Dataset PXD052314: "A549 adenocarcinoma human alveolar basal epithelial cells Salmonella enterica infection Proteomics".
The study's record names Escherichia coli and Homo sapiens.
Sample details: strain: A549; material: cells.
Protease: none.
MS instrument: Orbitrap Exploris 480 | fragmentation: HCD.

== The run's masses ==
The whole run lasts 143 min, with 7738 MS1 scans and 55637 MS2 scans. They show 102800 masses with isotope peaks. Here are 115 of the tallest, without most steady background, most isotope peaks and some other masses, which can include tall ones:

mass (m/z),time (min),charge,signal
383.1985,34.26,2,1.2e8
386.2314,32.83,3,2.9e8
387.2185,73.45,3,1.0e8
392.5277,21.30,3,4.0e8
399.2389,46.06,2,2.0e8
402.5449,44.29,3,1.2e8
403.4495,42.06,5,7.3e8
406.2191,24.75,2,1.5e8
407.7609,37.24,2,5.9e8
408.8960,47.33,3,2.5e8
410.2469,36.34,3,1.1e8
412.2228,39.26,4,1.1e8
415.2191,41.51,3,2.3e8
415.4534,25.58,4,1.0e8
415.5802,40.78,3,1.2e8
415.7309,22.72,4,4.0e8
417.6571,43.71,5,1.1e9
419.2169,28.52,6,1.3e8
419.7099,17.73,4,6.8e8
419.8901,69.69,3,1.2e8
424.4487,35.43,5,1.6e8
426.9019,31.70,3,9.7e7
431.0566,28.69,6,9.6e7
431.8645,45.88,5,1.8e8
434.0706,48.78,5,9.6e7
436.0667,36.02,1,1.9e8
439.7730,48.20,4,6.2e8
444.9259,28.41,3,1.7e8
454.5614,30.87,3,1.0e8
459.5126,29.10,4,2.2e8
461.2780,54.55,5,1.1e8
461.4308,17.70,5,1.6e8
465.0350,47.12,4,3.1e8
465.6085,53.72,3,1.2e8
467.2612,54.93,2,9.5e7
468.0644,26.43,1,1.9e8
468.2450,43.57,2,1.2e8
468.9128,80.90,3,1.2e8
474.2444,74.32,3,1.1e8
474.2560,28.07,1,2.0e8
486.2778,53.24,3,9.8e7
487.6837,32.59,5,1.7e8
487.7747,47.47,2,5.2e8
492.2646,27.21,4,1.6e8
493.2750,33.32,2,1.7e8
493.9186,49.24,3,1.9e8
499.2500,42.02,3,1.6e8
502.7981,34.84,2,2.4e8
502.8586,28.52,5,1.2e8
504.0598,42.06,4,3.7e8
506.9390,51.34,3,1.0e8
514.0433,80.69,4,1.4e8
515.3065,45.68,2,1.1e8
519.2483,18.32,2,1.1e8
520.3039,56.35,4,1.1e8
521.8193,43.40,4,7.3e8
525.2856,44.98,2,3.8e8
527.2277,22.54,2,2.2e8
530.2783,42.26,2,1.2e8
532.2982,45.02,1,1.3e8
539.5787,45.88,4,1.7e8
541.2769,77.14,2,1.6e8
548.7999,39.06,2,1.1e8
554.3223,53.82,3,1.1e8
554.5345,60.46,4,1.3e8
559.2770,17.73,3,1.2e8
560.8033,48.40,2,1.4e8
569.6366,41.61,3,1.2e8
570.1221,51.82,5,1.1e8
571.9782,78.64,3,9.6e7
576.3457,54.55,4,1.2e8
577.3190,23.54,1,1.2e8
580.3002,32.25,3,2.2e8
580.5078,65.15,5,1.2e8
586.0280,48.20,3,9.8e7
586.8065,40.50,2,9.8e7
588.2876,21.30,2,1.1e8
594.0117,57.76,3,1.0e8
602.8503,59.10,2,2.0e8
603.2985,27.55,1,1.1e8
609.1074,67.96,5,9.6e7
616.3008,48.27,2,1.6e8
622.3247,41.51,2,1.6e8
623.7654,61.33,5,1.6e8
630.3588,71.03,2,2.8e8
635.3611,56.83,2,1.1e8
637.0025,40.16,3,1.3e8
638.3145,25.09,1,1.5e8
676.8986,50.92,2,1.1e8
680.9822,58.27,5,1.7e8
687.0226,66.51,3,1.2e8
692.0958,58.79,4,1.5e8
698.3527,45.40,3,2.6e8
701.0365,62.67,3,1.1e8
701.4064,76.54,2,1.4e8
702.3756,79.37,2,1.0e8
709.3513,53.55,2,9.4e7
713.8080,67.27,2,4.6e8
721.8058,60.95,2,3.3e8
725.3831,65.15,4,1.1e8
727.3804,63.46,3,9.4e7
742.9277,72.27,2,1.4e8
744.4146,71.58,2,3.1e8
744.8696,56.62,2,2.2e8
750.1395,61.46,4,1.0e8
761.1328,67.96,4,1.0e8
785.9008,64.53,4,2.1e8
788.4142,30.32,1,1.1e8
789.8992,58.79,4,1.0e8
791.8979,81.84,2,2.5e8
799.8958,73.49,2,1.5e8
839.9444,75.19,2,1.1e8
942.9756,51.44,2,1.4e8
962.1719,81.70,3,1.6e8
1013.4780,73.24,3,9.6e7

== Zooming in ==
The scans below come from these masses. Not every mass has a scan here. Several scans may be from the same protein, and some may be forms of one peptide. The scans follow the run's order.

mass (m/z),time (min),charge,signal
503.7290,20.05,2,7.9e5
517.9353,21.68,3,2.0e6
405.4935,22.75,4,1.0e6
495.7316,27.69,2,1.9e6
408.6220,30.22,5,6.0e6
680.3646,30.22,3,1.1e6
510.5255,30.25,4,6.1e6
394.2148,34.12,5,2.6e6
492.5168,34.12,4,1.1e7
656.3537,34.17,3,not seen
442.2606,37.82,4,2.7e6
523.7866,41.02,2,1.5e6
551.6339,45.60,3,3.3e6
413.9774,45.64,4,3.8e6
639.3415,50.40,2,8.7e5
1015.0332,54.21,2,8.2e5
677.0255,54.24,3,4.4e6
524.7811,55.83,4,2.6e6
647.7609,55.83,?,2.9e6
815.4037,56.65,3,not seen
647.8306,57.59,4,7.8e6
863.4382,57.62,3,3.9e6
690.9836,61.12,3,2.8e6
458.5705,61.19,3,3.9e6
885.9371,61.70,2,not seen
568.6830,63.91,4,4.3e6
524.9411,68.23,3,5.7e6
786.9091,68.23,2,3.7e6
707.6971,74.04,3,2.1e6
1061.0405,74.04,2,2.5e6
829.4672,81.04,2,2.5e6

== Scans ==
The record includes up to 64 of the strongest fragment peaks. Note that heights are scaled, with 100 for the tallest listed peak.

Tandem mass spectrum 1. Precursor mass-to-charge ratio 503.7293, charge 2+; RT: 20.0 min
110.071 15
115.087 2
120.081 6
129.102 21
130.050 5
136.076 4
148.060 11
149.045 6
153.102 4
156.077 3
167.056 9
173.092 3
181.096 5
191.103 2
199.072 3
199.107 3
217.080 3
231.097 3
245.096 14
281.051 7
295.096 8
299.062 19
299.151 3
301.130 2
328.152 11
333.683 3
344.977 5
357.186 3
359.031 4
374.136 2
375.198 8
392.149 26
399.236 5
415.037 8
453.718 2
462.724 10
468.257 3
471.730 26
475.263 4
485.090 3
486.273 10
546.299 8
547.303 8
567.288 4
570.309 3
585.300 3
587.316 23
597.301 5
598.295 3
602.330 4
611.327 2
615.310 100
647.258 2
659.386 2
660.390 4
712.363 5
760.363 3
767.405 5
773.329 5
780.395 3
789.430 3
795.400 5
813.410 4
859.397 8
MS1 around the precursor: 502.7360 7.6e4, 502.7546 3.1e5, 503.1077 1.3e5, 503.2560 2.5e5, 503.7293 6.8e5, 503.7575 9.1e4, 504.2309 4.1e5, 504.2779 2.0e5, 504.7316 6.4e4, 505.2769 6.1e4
Potential peptides:
* RELSEPM(+15.99)E	very high, 99%
Matched peaks: 148.060: y1 +E | 295.096: y2 +M(+15.99) | 392.149: y3 +P | 399.236: b3 +REL | 486.273: b4 +S | 615.310: b5 +E | 712.363: b6 +P | 859.397: b7 +M(+15.99) | 130.050: y1-H2O | 231.097: y2-CH4SO | 328.152: y3-CH4SO | 374.136: y3-H2O | 468.257: b4-H2O | 597.301: b5-H2O | 299.151: b5-H2O^2 | 795.400: b7-CH4SO | 587.316: a5 | 471.730: precursor-CH4SO^2

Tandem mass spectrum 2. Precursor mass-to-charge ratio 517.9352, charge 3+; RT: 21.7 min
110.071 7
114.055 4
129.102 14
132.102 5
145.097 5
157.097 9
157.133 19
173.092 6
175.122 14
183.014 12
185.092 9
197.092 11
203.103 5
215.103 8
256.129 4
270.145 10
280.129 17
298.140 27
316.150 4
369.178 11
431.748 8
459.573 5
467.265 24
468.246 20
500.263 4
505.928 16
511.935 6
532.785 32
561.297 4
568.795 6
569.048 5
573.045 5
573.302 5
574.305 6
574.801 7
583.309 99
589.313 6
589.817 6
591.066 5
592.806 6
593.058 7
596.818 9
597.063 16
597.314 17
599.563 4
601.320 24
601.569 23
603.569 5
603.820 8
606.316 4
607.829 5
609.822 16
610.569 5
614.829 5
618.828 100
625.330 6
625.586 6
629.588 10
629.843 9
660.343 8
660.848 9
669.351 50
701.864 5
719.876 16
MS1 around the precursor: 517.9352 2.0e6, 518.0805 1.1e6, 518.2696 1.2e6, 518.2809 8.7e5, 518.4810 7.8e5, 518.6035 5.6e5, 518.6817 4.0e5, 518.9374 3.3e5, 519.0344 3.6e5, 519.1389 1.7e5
Potential peptides:
* (+42.01)-ATTATMATSGSARKR	very high, 99%
Matched peaks: 175.122: y1 +R | 431.748: y8^2 | 467.265: y9^2 +A | 532.785: y10^2 +M | 583.309: y11^2 +T | 618.828: y12^2 +A | 669.351: y13^2 +T | 719.876: y14^2 +T | 114.055: b1 +(+42.01)-A | 215.103: b2 +T | 316.150: b3 +T | 574.305: y11-H2O^2 | 574.801: y11-NH3^2 | 609.822: y12-H2O^2 | 660.343: y13-H2O^2 | 197.092: b2-H2O | 298.140: b3-H2O | 369.178: b4-H2O | 511.935: precursor-H2O^3 | 145.097: internal-TA-CO | 173.092: internal-TA | 185.092: internal-TT-H2O | 203.103: internal-TT | 660.848: y13-H2O^2 M+1

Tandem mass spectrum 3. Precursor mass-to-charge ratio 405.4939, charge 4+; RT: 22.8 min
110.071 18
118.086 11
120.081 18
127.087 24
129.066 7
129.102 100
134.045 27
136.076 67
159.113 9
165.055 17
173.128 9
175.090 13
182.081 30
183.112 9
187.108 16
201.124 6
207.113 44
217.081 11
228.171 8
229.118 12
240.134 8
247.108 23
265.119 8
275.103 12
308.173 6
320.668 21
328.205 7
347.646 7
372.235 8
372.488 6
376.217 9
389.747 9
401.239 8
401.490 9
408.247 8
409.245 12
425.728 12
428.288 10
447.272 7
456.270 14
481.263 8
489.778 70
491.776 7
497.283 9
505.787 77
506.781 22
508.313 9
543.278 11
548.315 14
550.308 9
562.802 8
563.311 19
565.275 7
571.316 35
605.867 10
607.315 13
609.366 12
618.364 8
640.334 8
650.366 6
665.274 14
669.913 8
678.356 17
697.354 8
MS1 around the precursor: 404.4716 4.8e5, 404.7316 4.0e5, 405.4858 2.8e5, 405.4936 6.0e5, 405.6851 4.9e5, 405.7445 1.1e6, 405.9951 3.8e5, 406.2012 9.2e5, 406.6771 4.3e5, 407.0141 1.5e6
Potential peptides:
* DEKKKGPKVTVKVY	high, 90%
Matched peaks: 182.081: y1 +Y | 409.245: y3 +KV | 508.313: y4 +V | 609.366: y5 +T | 456.270: b8^2 | 605.867: b11^2 +VTV | 669.913: b12^2 +K | 447.272: b8-H2O^2 | 497.283: b9-NH3^2 | 217.081: a2 | 401.239: precursor-NH3^4 | 136.076: immonium Y | 401.490: precursor-NH3^4 M+1

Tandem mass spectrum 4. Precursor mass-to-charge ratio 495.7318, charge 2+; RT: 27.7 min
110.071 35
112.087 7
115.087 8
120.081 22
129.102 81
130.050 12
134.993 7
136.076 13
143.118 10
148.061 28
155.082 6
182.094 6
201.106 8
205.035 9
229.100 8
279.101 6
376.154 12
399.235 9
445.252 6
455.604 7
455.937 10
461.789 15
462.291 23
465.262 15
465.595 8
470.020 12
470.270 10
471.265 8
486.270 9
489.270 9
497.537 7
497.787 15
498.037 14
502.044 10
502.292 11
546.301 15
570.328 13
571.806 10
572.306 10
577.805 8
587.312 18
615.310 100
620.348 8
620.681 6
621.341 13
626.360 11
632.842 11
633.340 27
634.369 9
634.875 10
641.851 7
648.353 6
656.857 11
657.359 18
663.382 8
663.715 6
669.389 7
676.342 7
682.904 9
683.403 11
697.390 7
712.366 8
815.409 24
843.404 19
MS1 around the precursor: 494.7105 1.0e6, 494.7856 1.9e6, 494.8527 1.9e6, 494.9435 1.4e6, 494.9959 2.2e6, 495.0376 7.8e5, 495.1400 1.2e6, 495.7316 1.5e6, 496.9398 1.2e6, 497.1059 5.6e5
Compared with scan 1, the neutral mass is about 16.00 Da lighter. Recurring here: scan 1's b3, b4, b5, b6 and y1. Shifted by that mass: that scan's b7 to 843.404, y2 to 279.101, y3 to 376.154.
Potential peptides:
* RELSEPME	very high, 99%
Matched peaks: 148.061: y1 +E | 279.101: y2 +M | 376.154: y3 +P | 399.235: b3 +REL | 486.270: b4 +S | 615.310: b5 +E | 712.366: b6 +P | 843.404: b7 +M | 130.050: y1-H2O | 587.312: a5 | 815.409: a7 | 112.087: immonium R-NH3

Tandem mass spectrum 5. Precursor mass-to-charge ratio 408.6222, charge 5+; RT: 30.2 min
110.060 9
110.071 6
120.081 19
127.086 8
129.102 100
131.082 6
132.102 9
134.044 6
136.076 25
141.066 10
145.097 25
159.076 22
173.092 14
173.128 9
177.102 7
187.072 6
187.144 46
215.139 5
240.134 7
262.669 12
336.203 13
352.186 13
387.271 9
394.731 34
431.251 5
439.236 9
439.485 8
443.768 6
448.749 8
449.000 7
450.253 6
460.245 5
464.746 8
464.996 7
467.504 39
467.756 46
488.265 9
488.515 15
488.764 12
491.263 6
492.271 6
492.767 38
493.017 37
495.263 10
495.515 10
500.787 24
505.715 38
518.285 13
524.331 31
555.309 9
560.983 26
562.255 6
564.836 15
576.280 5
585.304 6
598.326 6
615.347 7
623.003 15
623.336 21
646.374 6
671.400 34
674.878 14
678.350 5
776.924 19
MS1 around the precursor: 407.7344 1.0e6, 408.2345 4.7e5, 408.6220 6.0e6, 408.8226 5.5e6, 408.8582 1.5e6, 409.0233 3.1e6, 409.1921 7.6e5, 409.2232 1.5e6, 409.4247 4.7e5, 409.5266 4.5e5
Potential peptides:
* ATGEKGFGYKNSKFHRVI	very high, 99%
Matched peaks: 132.102: y1 +I | 387.271: y3 +RV | 524.331: y4 +H | 262.669: y4^2 | 671.400: y5 +F | 336.203: y5^2 | 443.768: y7^2 +SK | 500.787: y8^2 +N | 564.836: y9^2 +K | 646.374: y10^2 +Y | 431.251: y10^3 | 674.878: y11^2 +G | 450.253: y11^3 | 776.924: y13^2 +GF | 518.285: y13^3 | 560.983: y14^3 +K | 623.003: y16^3 +GE | 173.092: b2 +AT | 492.271: y8-NH3^2 | 145.097: a2 | 110.071: immonium H | 120.081: immonium F | 136.076: immonium Y | 623.336: y16^3 M+1

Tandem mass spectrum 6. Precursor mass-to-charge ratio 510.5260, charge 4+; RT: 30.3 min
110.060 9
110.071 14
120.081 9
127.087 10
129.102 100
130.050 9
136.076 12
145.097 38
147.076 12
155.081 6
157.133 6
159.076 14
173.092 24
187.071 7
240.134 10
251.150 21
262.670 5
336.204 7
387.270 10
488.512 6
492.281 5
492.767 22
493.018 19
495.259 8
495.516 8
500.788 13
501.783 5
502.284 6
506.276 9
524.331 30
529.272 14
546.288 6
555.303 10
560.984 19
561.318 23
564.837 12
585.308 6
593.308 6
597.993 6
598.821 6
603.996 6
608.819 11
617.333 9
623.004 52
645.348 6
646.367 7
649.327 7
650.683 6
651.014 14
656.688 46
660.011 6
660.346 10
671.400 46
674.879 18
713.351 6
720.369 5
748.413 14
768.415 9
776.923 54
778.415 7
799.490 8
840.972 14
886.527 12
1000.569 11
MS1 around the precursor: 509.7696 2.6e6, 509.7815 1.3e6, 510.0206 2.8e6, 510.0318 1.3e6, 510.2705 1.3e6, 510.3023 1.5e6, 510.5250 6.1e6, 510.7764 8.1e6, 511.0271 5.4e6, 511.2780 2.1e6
Same neutral mass as scan 5, in a different charge state and at about the same time. Recurring here: that scan's y5^2, y8^2, y9^2, y10^2, y11^2, y13^2, y14^3 and y16^3.
Potential peptides:
* ATGEKGFGYKNSKFHRVI	very high, 99%
Matched peaks: 387.270: y3 +RVI | 524.331: y4 +H | 262.670: y4^2 | 671.400: y5 +F | 336.204: y5^2 | 799.490: y6 +K | 886.527: y7 +S | 1000.569: y8 +N | 500.788: y8^2 | 564.837: y9^2 +K | 646.367: y10^2 +Y | 674.879: y11^2 +G | 748.413: y12^2 +F | 776.923: y13^2 +G | 840.972: y14^2 +K | 560.984: y14^3 | 603.996: y15^3 +E | 623.004: y16^3 +G | 656.688: y17^3 +T | 492.767: y17^4 | 173.092: b2 +AT | 768.415: y13-NH3^2 | 155.081: b2-H2O | 145.097: a2 | 159.076: internal-TG | 187.071: internal-GE | 110.071: immonium H | 120.081: immonium F | 136.076: immonium Y | 493.018: y17^4 M+1 | 561.318: y14^3 M+1

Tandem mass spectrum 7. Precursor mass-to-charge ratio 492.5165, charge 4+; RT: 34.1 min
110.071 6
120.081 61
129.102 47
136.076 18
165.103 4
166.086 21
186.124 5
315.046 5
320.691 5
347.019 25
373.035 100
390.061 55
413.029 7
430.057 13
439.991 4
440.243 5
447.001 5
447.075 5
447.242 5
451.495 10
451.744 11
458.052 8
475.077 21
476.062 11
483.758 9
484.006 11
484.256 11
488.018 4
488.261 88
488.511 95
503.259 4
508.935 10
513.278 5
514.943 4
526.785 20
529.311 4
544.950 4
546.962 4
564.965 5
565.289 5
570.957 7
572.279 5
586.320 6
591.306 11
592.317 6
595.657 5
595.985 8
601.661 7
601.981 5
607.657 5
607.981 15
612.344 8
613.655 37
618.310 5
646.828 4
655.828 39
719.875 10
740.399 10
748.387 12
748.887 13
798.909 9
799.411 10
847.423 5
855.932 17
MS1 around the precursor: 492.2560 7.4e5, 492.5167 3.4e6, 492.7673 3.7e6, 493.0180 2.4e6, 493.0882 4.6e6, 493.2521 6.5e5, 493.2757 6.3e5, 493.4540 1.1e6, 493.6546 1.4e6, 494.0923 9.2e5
Potential peptides:
* KKNTGKEEQRARDLFF	very high, 99%
Matched peaks: 166.086: y1 +F | 526.785: y8^2 | 591.306: y9^2 +E | 655.828: y10^2 +E | 719.875: y11^2 +K | 748.387: y12^2 +G | 798.909: y13^2 +T | 855.932: y14^2 +N | 570.957: y14^3 | 613.655: y15^3 +K | 129.102: b2^2 +KK | 186.124: b3^2 +N | 529.311: b5 +TG | 646.828: y10-H2O^2 | 847.423: y14-NH3^2 | 320.691: b6-NH3^2 | 513.278: b9-H2O^2 | 488.018: precursor-H2O^4 | 488.261: precursor-NH3^4 | 120.081: immonium F | 488.511: precursor-NH3^4 M+1 | 748.887: y12^2 M+1 | 799.411: y13^2 M+1

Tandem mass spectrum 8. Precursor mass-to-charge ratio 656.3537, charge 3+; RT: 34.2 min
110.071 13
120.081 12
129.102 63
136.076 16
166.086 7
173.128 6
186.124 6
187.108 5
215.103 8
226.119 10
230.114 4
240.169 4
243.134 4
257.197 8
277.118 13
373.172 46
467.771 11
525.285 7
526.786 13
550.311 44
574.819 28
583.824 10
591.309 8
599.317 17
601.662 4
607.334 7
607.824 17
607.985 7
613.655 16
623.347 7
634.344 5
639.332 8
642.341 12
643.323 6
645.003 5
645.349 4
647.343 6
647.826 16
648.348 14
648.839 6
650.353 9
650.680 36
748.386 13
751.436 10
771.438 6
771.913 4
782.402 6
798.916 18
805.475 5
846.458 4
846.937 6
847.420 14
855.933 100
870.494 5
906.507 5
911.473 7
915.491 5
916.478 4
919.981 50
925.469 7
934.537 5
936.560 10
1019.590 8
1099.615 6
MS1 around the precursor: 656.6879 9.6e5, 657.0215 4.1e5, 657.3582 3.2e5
The same neutral mass as scan 7, in a different charge state and at about the same time. Shared peaks include scan 7's b3^2, y1, y8^2, y9^2, y12^2, y13^2, y14^2 and y15^3.
Potential peptides:
* KKNTGKEEQRARDLFF	high, 90%
Matched peaks: 166.086: y1 +F | 526.786: y8^2 | 591.309: y9^2 +E | 748.386: y12^2 +GKE | 798.916: y13^2 +T | 855.933: y14^2 +N | 919.981: y15^2 +K | 613.655: y15^3 | 257.197: b2 +KK | 129.102: b2^2 | 186.124: b3^2 +N | 915.491: b8 | 847.420: y14-NH3^2 | 911.473: y15-NH3^2 | 240.169: b2-NH3 | 650.353: precursor-H2O^3 | 650.680: precursor-NH3^3 | 120.081: immonium F

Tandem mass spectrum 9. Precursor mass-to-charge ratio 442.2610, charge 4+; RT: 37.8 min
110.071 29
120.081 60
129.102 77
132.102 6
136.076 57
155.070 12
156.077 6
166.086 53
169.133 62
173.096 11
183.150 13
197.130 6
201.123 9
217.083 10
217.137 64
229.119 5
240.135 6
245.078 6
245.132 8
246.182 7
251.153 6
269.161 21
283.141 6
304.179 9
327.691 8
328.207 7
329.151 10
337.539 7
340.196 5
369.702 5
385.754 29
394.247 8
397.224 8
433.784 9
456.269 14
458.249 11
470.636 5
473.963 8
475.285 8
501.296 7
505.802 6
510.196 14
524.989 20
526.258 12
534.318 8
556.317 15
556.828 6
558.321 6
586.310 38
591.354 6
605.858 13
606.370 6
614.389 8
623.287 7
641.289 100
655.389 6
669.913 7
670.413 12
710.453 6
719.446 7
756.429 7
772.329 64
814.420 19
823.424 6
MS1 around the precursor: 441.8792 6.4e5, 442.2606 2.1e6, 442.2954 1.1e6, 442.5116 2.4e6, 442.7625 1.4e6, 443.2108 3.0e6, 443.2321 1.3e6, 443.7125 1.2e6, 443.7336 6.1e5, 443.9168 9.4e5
Against scan 3, this peptide measures about 147.07 Da heavier. Shared peaks include scan 3's b8^2, b11^2 and b12^2. Moved by the same mass: that scan's y1 to 329.151 (y2 here), y3 to 556.317 (y4 here), y4 to 655.389 (y5 here), y5 to 756.429 (y6 here).
Potential peptides:
* DEKKKGPKVTVKVYF	very high, 99%
Matched peaks: 166.086: y1 +F | 329.151: y2 +Y | 556.317: y4 +KV | 655.389: y5 +V | 756.429: y6 +T | 245.078: b2 +DE | 456.269: b8^2 | 505.802: b9^2 +V | 337.539: b9^3 | 605.858: b11^2 +TV | 669.913: b12^2 +K | 719.446: b13^2 +V | 534.318: b14^3 +Y | 217.083: a2 | 120.081: immonium F | 136.076: immonium Y | 670.413: b12^2 M+1
Further peaks fit a co-eluting peptide: LMDEGAHL (2+), giving 132.102: y1 | 245.132: b2 | 269.161: y2 | 340.196: y3 | 397.224: y4 | 641.289: y6 | 772.329: y7

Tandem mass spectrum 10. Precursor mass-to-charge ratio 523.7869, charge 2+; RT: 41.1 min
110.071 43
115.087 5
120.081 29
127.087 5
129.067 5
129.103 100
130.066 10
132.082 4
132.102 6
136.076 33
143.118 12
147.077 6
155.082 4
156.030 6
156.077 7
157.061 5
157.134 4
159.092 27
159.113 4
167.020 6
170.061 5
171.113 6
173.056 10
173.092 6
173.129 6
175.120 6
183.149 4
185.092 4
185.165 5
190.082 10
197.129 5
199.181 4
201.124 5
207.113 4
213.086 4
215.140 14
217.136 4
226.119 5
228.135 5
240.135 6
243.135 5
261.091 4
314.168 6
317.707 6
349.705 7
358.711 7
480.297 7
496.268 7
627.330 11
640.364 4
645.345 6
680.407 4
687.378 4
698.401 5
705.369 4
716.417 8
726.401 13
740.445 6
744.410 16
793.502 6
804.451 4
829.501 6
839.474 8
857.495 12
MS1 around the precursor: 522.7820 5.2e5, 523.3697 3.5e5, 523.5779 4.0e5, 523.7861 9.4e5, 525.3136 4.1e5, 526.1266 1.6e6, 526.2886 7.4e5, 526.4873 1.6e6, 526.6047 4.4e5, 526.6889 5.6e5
Potential peptides: no confident match

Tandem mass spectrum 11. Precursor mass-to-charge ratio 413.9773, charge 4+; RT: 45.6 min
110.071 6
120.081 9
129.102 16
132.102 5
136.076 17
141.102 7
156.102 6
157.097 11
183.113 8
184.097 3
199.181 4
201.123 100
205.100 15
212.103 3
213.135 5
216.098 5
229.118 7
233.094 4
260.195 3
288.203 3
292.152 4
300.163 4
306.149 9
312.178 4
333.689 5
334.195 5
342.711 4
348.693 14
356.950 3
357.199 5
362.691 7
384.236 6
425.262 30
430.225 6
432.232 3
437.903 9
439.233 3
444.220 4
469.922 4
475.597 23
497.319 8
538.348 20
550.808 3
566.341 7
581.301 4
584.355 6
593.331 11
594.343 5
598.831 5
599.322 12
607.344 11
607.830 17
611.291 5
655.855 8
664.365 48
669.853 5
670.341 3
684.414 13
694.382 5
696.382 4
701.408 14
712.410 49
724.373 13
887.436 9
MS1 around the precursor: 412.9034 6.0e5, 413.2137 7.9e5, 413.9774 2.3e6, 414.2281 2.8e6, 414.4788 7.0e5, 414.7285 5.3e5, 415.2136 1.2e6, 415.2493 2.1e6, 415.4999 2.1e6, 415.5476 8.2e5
Potential peptides:
* DLPNNRELYIHRI	very high, 99%
Matched peaks: 132.102: y1 +I | 288.203: y2 +R | 425.262: y3 +H | 213.135: y3^2 | 538.348: y4 +I | 701.408: y5 +Y | 607.344: y9^2 | 664.365: y10^2 +N | 475.597: y11^3 +P | 356.950: y11^4 | 229.118: b2 +DL | 598.831: y9-NH3^2 | 655.855: y10-NH3^2 | 201.123: a2 | 212.103: internal-PN | 439.233: internal-LPNN | 611.291: internal-PNNRE | 724.373: internal-PNNREL | 110.071: immonium H | 136.076: immonium Y

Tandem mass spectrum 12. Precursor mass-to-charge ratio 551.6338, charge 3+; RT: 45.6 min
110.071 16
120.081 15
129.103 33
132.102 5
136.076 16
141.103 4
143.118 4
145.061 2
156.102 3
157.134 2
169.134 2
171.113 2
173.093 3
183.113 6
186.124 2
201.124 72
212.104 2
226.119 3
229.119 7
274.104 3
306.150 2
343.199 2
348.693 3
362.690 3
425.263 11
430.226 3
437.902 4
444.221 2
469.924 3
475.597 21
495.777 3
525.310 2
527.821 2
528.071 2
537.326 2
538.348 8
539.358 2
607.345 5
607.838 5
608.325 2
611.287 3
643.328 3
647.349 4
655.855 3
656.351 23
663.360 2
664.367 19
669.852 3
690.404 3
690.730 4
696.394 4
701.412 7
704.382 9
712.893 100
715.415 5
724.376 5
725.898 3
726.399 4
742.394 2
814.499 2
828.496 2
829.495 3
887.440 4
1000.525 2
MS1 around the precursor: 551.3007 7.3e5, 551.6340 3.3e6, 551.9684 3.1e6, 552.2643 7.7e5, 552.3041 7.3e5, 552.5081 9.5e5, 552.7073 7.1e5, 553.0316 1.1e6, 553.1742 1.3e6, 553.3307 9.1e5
Same neutral mass as scan 11, in a different charge state and at about the same time. The peaks in common include that scan's b2, y1, y3, y4, y5, y9^2, y10^2 and y11^3.
Potential peptides:
* DLPNNRELYIHRI	very high, 99%
Matched peaks: 132.102: y1 +I | 425.263: y3 +HR | 538.348: y4 +I | 701.412: y5 +Y | 814.499: y6 +L | 607.345: y9^2 +NRE | 664.367: y10^2 +N | 712.893: y11^2 +P | 475.597: y11^3 | 229.119: b2 +DL | 655.855: y10-NH3^2 | 704.382: y11-NH3^2 | 201.124: a2 | 212.104: internal-PN | 611.287: internal-PNNRE | 724.376: internal-PNNREL | 110.071: immonium H | 136.076: immonium Y

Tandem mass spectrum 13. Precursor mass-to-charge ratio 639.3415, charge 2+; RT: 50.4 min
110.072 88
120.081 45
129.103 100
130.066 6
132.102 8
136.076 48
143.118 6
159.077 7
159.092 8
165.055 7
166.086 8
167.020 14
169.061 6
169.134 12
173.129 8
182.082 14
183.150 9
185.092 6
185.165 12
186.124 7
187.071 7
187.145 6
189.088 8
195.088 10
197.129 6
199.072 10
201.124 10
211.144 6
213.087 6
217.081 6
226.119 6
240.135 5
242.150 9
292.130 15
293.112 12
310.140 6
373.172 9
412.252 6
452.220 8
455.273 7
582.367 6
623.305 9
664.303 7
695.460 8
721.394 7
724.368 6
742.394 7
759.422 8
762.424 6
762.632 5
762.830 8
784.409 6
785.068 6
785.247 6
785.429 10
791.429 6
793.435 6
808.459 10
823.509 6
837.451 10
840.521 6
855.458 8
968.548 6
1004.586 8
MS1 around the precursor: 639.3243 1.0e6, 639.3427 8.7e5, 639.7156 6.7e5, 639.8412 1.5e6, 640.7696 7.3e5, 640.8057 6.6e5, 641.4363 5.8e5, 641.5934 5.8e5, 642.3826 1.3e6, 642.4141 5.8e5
Potential peptides:
* EGSPVSKGILQY	very high, 98%
Matched peaks: 182.082: y1 +Y | 310.140: y2 +Q | 808.459: y7 | 1004.586: y9 +PV | 187.071: b2 +EG | 855.458: b9 | 968.548: b10 +L | 292.130: y2-H2O | 293.112: y2-NH3 | 791.429: y7-NH3 | 169.061: b2-H2O | 452.220: b5-H2O | 724.368: b8-H2O | 837.451: b9-H2O | 159.077: a2 | 136.076: immonium Y

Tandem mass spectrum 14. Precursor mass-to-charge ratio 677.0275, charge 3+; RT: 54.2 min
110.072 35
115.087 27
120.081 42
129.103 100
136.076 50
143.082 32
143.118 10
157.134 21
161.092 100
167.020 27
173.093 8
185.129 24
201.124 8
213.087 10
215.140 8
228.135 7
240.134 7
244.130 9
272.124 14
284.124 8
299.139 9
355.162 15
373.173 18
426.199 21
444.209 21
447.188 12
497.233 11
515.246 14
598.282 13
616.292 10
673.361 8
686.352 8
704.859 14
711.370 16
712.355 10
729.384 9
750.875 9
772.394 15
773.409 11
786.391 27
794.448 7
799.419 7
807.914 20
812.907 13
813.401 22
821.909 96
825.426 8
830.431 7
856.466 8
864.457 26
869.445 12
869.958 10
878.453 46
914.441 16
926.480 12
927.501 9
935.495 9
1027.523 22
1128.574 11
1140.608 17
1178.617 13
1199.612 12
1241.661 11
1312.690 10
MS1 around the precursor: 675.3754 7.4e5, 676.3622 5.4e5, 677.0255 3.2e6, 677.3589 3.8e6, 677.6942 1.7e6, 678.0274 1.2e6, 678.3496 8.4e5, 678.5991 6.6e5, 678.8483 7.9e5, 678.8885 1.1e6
Potential peptides:
* AAETAATLTTKHPDYAILAA	very high, 99%
Matched peaks: 161.092: y2 +AA | 143.082: b2 +AA | 272.124: b3 +E | 373.173: b4 +T | 444.209: b5 +A | 515.246: b6 +A | 616.292: b7 +T | 729.384: b8 +L | 830.431: b9 +T | 704.859: b14^2 | 786.391: b15^2 +Y | 821.909: b16^2 +A | 878.453: b17^2 +I | 355.162: b4-H2O | 426.199: b5-H2O | 497.233: b6-H2O | 598.282: b7-H2O | 711.370: b8-H2O | 1178.617: b12-H2O | 812.907: b16-H2O^2 | 813.401: b16-NH3^2 | 869.445: b17-H2O^2 | 926.480: b18-NH3^2 | 115.087: a2 | 244.130: a3 | 157.134: internal-AI-CO | 173.093: internal-TA | 185.129: internal-AI | 213.087: internal-PD | 215.140: internal-TL | 447.188: internal-PDYA | 673.361: internal-PDYAIL | 110.072: immonium H | 136.076: immonium Y

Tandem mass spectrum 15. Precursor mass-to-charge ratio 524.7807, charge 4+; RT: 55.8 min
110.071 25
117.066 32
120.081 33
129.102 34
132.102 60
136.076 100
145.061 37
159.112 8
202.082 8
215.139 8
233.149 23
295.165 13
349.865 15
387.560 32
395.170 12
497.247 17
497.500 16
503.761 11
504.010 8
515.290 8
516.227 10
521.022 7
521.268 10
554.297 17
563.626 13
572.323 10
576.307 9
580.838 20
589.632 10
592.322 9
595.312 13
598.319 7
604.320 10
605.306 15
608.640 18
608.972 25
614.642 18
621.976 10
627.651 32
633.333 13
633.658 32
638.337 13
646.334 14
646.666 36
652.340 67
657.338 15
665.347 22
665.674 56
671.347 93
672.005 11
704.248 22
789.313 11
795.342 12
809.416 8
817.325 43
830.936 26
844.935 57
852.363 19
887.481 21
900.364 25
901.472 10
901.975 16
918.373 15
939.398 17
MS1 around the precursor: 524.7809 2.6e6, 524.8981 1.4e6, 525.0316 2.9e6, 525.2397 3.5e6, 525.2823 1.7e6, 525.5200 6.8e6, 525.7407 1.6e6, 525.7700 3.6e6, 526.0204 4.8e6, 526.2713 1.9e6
Potential peptides:
* ARYVDQGGNKRPGAFAIYL	high, 90%
Matched peaks: 132.102: y1 +L | 295.165: y2 +Y | 605.306: b5 | 809.416: b15^2 | 844.935: b16^2 +A | 563.626: b16^3 | 901.472: b17^2 +I | 120.081: immonium F | 136.076: immonium Y | 901.975: b17^2 M+1

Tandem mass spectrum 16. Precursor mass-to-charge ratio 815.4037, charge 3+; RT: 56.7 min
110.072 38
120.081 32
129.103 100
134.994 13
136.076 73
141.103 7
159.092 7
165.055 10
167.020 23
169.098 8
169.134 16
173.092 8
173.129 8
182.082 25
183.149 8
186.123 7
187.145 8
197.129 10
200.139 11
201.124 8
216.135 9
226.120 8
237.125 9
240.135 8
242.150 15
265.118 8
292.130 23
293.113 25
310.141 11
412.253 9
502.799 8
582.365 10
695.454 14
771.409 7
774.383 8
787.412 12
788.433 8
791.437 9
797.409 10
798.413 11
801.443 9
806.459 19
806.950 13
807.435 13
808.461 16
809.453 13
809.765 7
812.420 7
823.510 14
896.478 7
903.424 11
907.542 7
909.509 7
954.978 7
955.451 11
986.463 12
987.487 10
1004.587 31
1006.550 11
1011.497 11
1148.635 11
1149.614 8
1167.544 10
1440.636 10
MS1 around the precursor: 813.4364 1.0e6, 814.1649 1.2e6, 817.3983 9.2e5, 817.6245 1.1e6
Against scan 13, this peptide measures about 1166.52 Da heavier. The peaks in common include scan 13's y1, y2, y7 and y9.
Potential peptides:
* AKEQGPYETYEGSPVSKGILQY	very high, 99%
Matched peaks: 182.082: y1 +Y | 310.141: y2 +Q | 808.461: y7 | 907.542: y8 +V | 1004.587: y9 +P | 502.799: y9^2 | 1148.635: y11 +GS | 771.409: y14^2 +TYE | 200.139: b2 +AK | 774.383: b7 | 903.424: b8 +E | 1167.544: b10 +TY | 1440.636: b13 +EGS | 1011.497: b19^2 | 292.130: y2-H2O | 293.113: y2-NH3 | 791.437: y7-NH3 | 986.463: b9-H2O | 582.365: internal-PVSKGI | 136.076: immonium Y

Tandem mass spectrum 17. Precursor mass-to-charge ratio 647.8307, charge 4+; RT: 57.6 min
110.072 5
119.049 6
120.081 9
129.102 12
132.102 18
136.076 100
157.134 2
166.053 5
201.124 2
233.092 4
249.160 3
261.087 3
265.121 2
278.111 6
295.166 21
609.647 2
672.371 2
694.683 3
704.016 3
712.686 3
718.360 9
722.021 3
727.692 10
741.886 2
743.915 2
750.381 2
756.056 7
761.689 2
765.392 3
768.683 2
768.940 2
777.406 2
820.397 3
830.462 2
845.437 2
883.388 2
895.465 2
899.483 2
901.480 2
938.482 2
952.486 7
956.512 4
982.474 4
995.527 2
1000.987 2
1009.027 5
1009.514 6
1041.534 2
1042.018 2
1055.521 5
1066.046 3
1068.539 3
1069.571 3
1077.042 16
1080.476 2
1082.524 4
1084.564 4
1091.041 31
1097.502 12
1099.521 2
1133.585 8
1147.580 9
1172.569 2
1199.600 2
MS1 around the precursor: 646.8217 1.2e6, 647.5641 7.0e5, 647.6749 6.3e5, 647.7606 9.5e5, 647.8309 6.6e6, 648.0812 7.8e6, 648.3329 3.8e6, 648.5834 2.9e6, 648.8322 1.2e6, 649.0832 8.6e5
Relative to scan 15, the neutral mass is about 492.20 Da heavier. Recurring here: scan 15's y1 and y2. Moved by the same mass, divided by the ion's charge: scan 15's b5 to 1097.502 (b9 here), b15^2 to 1055.521 (b19^2 here), b16^2 to 1091.041 (b20^2 here), b16^3 to 727.692 (b20^3 here), b17^2 to 1147.580 (b21^2 here).
Potential peptides:
* YNNTARYVDQGGNKRPGAFAIYL	high, 90%
Matched peaks: 132.102: y1 +L | 295.166: y2 +Y | 278.111: b2 +YN | 982.474: b8 | 1097.502: b9 +D | 1055.521: b19^2 | 704.016: b19^3 | 1091.041: b20^2 +A | 727.692: b20^3 | 1147.580: b21^2 +I | 765.392: b21^3 | 261.087: b2-NH3 | 1080.476: b9-NH3 | 1082.524: b20-NH3^2 | 120.081: immonium F | 136.076: immonium Y

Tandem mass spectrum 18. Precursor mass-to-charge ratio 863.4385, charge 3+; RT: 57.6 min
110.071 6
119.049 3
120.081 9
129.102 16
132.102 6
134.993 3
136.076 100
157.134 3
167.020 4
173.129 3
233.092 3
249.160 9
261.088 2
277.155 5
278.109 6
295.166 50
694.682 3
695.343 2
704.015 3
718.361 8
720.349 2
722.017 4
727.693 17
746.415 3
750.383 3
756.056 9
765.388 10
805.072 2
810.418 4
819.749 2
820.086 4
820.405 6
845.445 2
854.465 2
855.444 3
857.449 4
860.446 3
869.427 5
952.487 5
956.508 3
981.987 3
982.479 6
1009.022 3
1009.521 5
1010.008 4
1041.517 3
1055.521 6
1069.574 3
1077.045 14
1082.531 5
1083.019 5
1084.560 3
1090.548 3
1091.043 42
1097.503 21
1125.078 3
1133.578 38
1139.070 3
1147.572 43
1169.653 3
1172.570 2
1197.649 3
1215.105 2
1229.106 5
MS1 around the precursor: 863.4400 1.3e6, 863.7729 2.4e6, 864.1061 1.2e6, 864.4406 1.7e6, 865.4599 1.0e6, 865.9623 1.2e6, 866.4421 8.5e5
Same neutral mass as scan 17, in a different charge state and at about the same time. The peaks in common include scan 17's b2, b8, b9, b19^2, b20^2, b21^2, y1 and y2.
Potential peptides:
* YNNTARYVDQGGNKRPGAFAIYL	high, 90%
Matched peaks: 132.102: y1 +L | 295.166: y2 +Y | 746.415: y14^2 | 278.109: b2 +YN | 720.349: b6 | 982.479: b8 +YV | 1097.503: b9 +D | 869.427: b15^2 | 981.987: b18^2 +PGA | 1055.521: b19^2 +F | 1091.043: b20^2 +A | 1147.572: b21^2 +I | 1229.106: b22^2 +Y | 277.155: y2-H2O | 1090.548: y20-NH3^2 | 261.088: b2-NH3 | 1082.531: b20-NH3^2 | 1139.070: b21-NH3^2 | 857.449: precursor-H2O^3 | 120.081: immonium F | 136.076: immonium Y

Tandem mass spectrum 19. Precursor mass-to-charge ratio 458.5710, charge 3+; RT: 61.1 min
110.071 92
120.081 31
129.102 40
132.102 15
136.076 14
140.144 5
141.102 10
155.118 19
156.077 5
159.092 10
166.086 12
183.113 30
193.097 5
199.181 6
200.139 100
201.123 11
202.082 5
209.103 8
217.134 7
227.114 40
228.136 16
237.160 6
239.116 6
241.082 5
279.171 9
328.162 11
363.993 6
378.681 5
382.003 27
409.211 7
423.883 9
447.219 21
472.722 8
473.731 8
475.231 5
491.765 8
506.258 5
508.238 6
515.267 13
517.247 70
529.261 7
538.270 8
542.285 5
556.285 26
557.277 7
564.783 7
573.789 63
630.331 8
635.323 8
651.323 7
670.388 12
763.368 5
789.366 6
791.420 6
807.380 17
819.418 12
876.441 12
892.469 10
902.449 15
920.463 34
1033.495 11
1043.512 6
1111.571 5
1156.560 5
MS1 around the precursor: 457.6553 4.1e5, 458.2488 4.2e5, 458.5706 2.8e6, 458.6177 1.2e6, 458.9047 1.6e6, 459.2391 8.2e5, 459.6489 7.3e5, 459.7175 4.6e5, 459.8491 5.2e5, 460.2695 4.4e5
Potential peptides:
* NLLSERWFTHA	very high, 99%
Matched peaks: 227.114: y2 +HA | 328.162: y3 +T | 475.231: y4 +F | 409.211: y6^2 +RW | 473.731: y7^2 +E | 1033.495: y8 +S | 517.247: y8^2 | 573.789: y9^2 +L | 630.331: y10^2 +L | 228.136: b2 +NL | 209.103: y2-H2O | 508.238: y8-H2O^2 | 564.783: y9-H2O^2 | 515.267: b8-NH3^2 | 200.139: a2 | 183.113: internal-LS-H2O | 201.123: internal-LS | 239.116: internal-TH | 110.071: immonium H | 120.081: immonium F | 159.092: immonium W

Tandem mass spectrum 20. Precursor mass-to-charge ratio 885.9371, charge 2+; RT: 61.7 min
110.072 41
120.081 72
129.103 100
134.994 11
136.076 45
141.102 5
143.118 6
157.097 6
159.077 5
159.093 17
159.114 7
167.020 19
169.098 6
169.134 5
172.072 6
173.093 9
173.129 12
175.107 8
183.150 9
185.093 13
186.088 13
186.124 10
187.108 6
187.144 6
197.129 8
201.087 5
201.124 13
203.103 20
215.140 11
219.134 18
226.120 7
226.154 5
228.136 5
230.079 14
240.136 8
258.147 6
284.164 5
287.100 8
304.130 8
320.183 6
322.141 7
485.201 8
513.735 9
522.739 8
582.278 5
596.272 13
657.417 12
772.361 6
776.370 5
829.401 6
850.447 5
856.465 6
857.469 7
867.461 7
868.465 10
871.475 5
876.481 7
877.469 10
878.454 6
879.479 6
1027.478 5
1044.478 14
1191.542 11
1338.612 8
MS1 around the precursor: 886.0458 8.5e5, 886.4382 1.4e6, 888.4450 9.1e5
Potential peptides:
* ANAGKDTNGSQFFITTV	high, 90%
Matched peaks: 219.134: y2 +TV | 320.183: y3 +T | 186.088: b2 +AN | 772.361: b8 | 1044.478: b11 +GSQ | 522.739: b11^2 | 1191.542: b12 +F | 596.272: b12^2 | 1338.612: b13 +F | 201.124: y2-H2O | 513.735: b11-H2O^2 | 120.081: immonium F

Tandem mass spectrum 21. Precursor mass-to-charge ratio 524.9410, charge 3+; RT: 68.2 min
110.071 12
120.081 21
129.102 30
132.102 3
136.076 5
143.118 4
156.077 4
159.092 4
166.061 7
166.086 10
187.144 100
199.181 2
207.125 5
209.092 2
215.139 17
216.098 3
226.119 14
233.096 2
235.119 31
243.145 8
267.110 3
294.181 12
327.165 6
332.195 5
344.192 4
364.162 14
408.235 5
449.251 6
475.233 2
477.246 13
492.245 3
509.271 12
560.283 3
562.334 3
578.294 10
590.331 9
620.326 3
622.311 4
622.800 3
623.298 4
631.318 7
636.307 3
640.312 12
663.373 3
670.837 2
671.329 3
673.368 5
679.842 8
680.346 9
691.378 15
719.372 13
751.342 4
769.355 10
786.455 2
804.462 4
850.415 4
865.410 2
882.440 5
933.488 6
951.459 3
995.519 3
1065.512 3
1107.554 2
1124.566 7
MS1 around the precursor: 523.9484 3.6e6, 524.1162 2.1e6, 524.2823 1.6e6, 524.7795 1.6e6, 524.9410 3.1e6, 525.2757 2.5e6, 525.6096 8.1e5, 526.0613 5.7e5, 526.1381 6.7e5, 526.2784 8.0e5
Potential peptides:
* TLPHEILEMTNKF	very high, 99%
Matched peaks: 166.086: y1 +F | 294.181: y2 +K | 509.271: y4 +TN | 640.312: y5 +M | 769.355: y6 +E | 882.440: y7 +L | 995.519: y8 +I | 1124.566: y9 +E | 631.318: y10^2 +H | 679.842: y11^2 +P | 215.139: b2 +TL | 449.251: b4 +PH | 578.294: b5 +E | 691.378: b6 +I | 804.462: b7 +L | 492.245: y4-NH3 | 751.342: y6-H2O | 865.410: y7-NH3 | 622.800: y10-NH3^2 | 670.837: y11-H2O^2 | 671.329: y11-NH3^2 | 560.283: b5-H2O | 673.368: b6-H2O | 786.455: b7-H2O | 187.144: a2 | 207.125: internal-PH-CO | 216.098: internal-TN | 233.096: internal-MT | 235.119: internal-PH | 243.145: internal-NK | 267.110: internal-HE | 344.192: internal-TNK | 364.162: internal-PHE | 475.233: internal-MTNK | 477.246: internal-LPHE | 590.331: internal-PHEIL | 719.372: internal-PHEILE | 110.071: immonium H | 120.081: immonium F | 623.298: y10-NH3^2 M+1 | 680.346: y11^2 M+1

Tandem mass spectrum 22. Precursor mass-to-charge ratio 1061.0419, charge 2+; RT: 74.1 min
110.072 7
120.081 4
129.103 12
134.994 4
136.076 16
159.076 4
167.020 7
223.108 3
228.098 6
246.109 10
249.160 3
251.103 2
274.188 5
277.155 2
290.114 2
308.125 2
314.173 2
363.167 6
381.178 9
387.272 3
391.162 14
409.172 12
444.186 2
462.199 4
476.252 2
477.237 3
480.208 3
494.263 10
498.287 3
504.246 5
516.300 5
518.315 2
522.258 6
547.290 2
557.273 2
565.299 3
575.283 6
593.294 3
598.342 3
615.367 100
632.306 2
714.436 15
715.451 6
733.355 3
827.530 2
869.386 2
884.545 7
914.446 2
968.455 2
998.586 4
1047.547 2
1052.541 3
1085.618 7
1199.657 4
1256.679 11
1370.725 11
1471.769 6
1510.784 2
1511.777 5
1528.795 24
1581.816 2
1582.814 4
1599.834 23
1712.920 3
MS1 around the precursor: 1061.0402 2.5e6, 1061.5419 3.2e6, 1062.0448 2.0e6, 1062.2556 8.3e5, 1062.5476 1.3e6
Potential peptides:
* TGSYIAGTNGNSNGLVPMLRV	very high, 99%
Matched peaks: 274.188: y2 +RV | 387.272: y3 +L | 518.315: y4 +M | 615.367: y5 +P | 714.436: y6 +V | 884.545: y8 +GL | 998.586: y9 +N | 1085.618: y10 +S | 1199.657: y11 +N | 1256.679: y12 +G | 1370.725: y13 +N | 1471.769: y14 +T | 1528.795: y15 +G | 1599.834: y16 +A | 1712.920: y17 +I | 159.076: b2 +TG | 246.109: b3 +S | 409.172: b4 +Y | 522.258: b5 +I | 593.294: b6 +A | 598.342: y5-NH3 | 1510.784: y15-H2O | 1511.777: y15-NH3 | 1581.816: y16-H2O | 1582.814: y16-NH3 | 228.098: b3-H2O | 391.162: b4-H2O | 504.246: b5-H2O | 575.283: b6-H2O | 632.306: b7-H2O | 733.355: b8-H2O | 381.178: a4 | 494.263: a5 | 565.299: a6 | 1052.541: precursor-NH3^2 | 223.108: internal-SY-CO | 249.160: internal-YI-CO | 251.103: internal-SY | 277.155: internal-YI | 290.114: internal-GSY-H2O | 308.125: internal-GSY | 498.287: internal-PMLR | 136.076: immonium Y

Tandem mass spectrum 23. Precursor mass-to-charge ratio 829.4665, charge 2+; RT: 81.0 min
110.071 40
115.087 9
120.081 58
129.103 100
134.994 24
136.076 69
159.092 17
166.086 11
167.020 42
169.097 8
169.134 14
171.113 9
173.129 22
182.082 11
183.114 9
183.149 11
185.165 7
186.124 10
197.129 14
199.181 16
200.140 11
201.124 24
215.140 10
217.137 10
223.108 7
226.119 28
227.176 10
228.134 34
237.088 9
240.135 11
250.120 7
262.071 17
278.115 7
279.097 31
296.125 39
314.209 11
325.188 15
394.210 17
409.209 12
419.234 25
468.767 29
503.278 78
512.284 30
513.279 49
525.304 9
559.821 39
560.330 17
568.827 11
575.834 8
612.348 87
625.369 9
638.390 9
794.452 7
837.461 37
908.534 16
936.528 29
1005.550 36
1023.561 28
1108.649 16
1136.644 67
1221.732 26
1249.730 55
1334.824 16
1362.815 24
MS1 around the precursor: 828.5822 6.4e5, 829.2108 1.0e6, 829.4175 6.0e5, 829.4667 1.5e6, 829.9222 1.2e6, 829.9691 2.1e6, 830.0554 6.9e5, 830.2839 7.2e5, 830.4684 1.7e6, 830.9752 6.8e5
Potential peptides:
* ARGLDVPQVSLIINY	very high, 99%
Matched peaks: 182.082: y1 +Y | 296.125: y2 +N | 409.209: y3 +I | 513.279: b5 | 612.348: b6 +V | 837.461: b8 +PQ | 419.234: b8^2 | 936.528: b9 +V | 468.767: b9^2 | 1023.561: b10 +S | 512.284: b10^2 | 1136.644: b11 +L | 568.827: b11^2 | 1249.730: b12 +I | 625.369: b12^2 | 1362.815: b13 +I | 278.115: y2-H2O | 279.097: y2-NH3 | 1005.550: b10-H2O | 503.278: b10-H2O^2 | 559.821: b11-H2O^2 | 908.534: a9 | 1108.649: a11 | 1221.732: a12 | 1334.824: a13 | 169.134: internal-VP-CO | 171.113: internal-GL | 173.129: internal-SL-CO | 183.114: internal-SL-H2O | 197.129: internal-VP | 199.181: internal-LI-CO | 200.140: internal-QV-CO | 201.124: internal-SL | 226.119: internal-PQ | 227.176: internal-LI | 228.134: internal-QV | 314.209: internal-SLI | 325.188: internal-VPQ | 525.304: internal-PQVSL | 638.390: internal-PQVSLI | 136.076: immonium Y

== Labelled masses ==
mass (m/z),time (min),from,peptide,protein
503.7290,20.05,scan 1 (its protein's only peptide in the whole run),RELSEPM(+15.99)E,RELA (rests on one peptide)
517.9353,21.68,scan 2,(+42.01)-ATTATMATSGSARKR,EIF4A3
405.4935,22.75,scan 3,DEKKKGPKVTVKVY,PPIB
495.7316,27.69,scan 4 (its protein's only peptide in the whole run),RELSEPME,RELA (rests on one peptide)
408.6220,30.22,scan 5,ATGEKGFGYKNSKFHRVI,PPIB
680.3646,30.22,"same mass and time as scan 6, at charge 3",ATGEKGFGYKNSKFHRVI,PPIB
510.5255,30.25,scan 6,ATGEKGFGYKNSKFHRVI,PPIB
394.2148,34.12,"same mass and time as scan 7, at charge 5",KKNTGKEEQRARDLFF,RRM1
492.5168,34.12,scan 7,KKNTGKEEQRARDLFF,RRM1
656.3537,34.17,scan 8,KKNTGKEEQRARDLFF,RRM1
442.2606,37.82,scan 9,DEKKKGPKVTVKVYF,PPIB
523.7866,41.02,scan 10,not assigned,-
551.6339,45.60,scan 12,DLPNNRELYIHRI,EIF4A3
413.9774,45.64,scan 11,DLPNNRELYIHRI,EIF4A3
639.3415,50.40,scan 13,EGSPVSKGILQY,RRM1
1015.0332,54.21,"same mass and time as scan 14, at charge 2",AAETAATLTTKHPDYAILAA,RRM1
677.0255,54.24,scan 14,AAETAATLTTKHPDYAILAA,RRM1
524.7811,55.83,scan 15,ARYVDQGGNKRPGAFAIYL,RRM1
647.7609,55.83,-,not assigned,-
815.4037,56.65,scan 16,AKEQGPYETYEGSPVSKGILQY,RRM1
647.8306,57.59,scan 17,YNNTARYVDQGGNKRPGAFAIYL,RRM1
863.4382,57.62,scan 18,YNNTARYVDQGGNKRPGAFAIYL,RRM1
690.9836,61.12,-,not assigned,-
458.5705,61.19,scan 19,NLLSERWFTHA,RRM1
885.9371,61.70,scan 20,ANAGKDTNGSQFFITTV,PPIB
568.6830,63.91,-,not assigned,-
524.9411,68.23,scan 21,TLPHEILEMTNKF,EIF4A3
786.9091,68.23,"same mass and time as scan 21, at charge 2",TLPHEILEMTNKF,EIF4A3
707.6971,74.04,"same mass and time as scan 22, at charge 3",TGSYIAGTNGNSNGLVPMLRV,RRM1
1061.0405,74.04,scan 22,TGSYIAGTNGNSNGLVPMLRV,RRM1
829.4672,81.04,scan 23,ARGLDVPQVSLIINY,EIF4A3

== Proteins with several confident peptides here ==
- Scans 2, 11, 12, 21 and 23: 4 peptides of Eukaryotic initiation factor 4A-III (EIF4A3, P38919). These scans cover residues 2-16, 220-232 and 338-365 of its 411 residues.
- Scans 3, 5, 6, 9 and 20: 4 peptides of Peptidyl-prolyl cis-trans isomerase B (PPIB, P23284). These scans cover residues 34-48, 80-97 and 141-157 of its 216 residues.
- Scans 7, 8, 13, 14, 15, 16, 17, 18, 19 and 22: 8 peptides of Ribonucleoside-diphosphate reductase large subunit (RRM1, P23921). These scans cover residues 60-79, 191-201, 258-301, 315-330 and 547-568 of its 792 residues.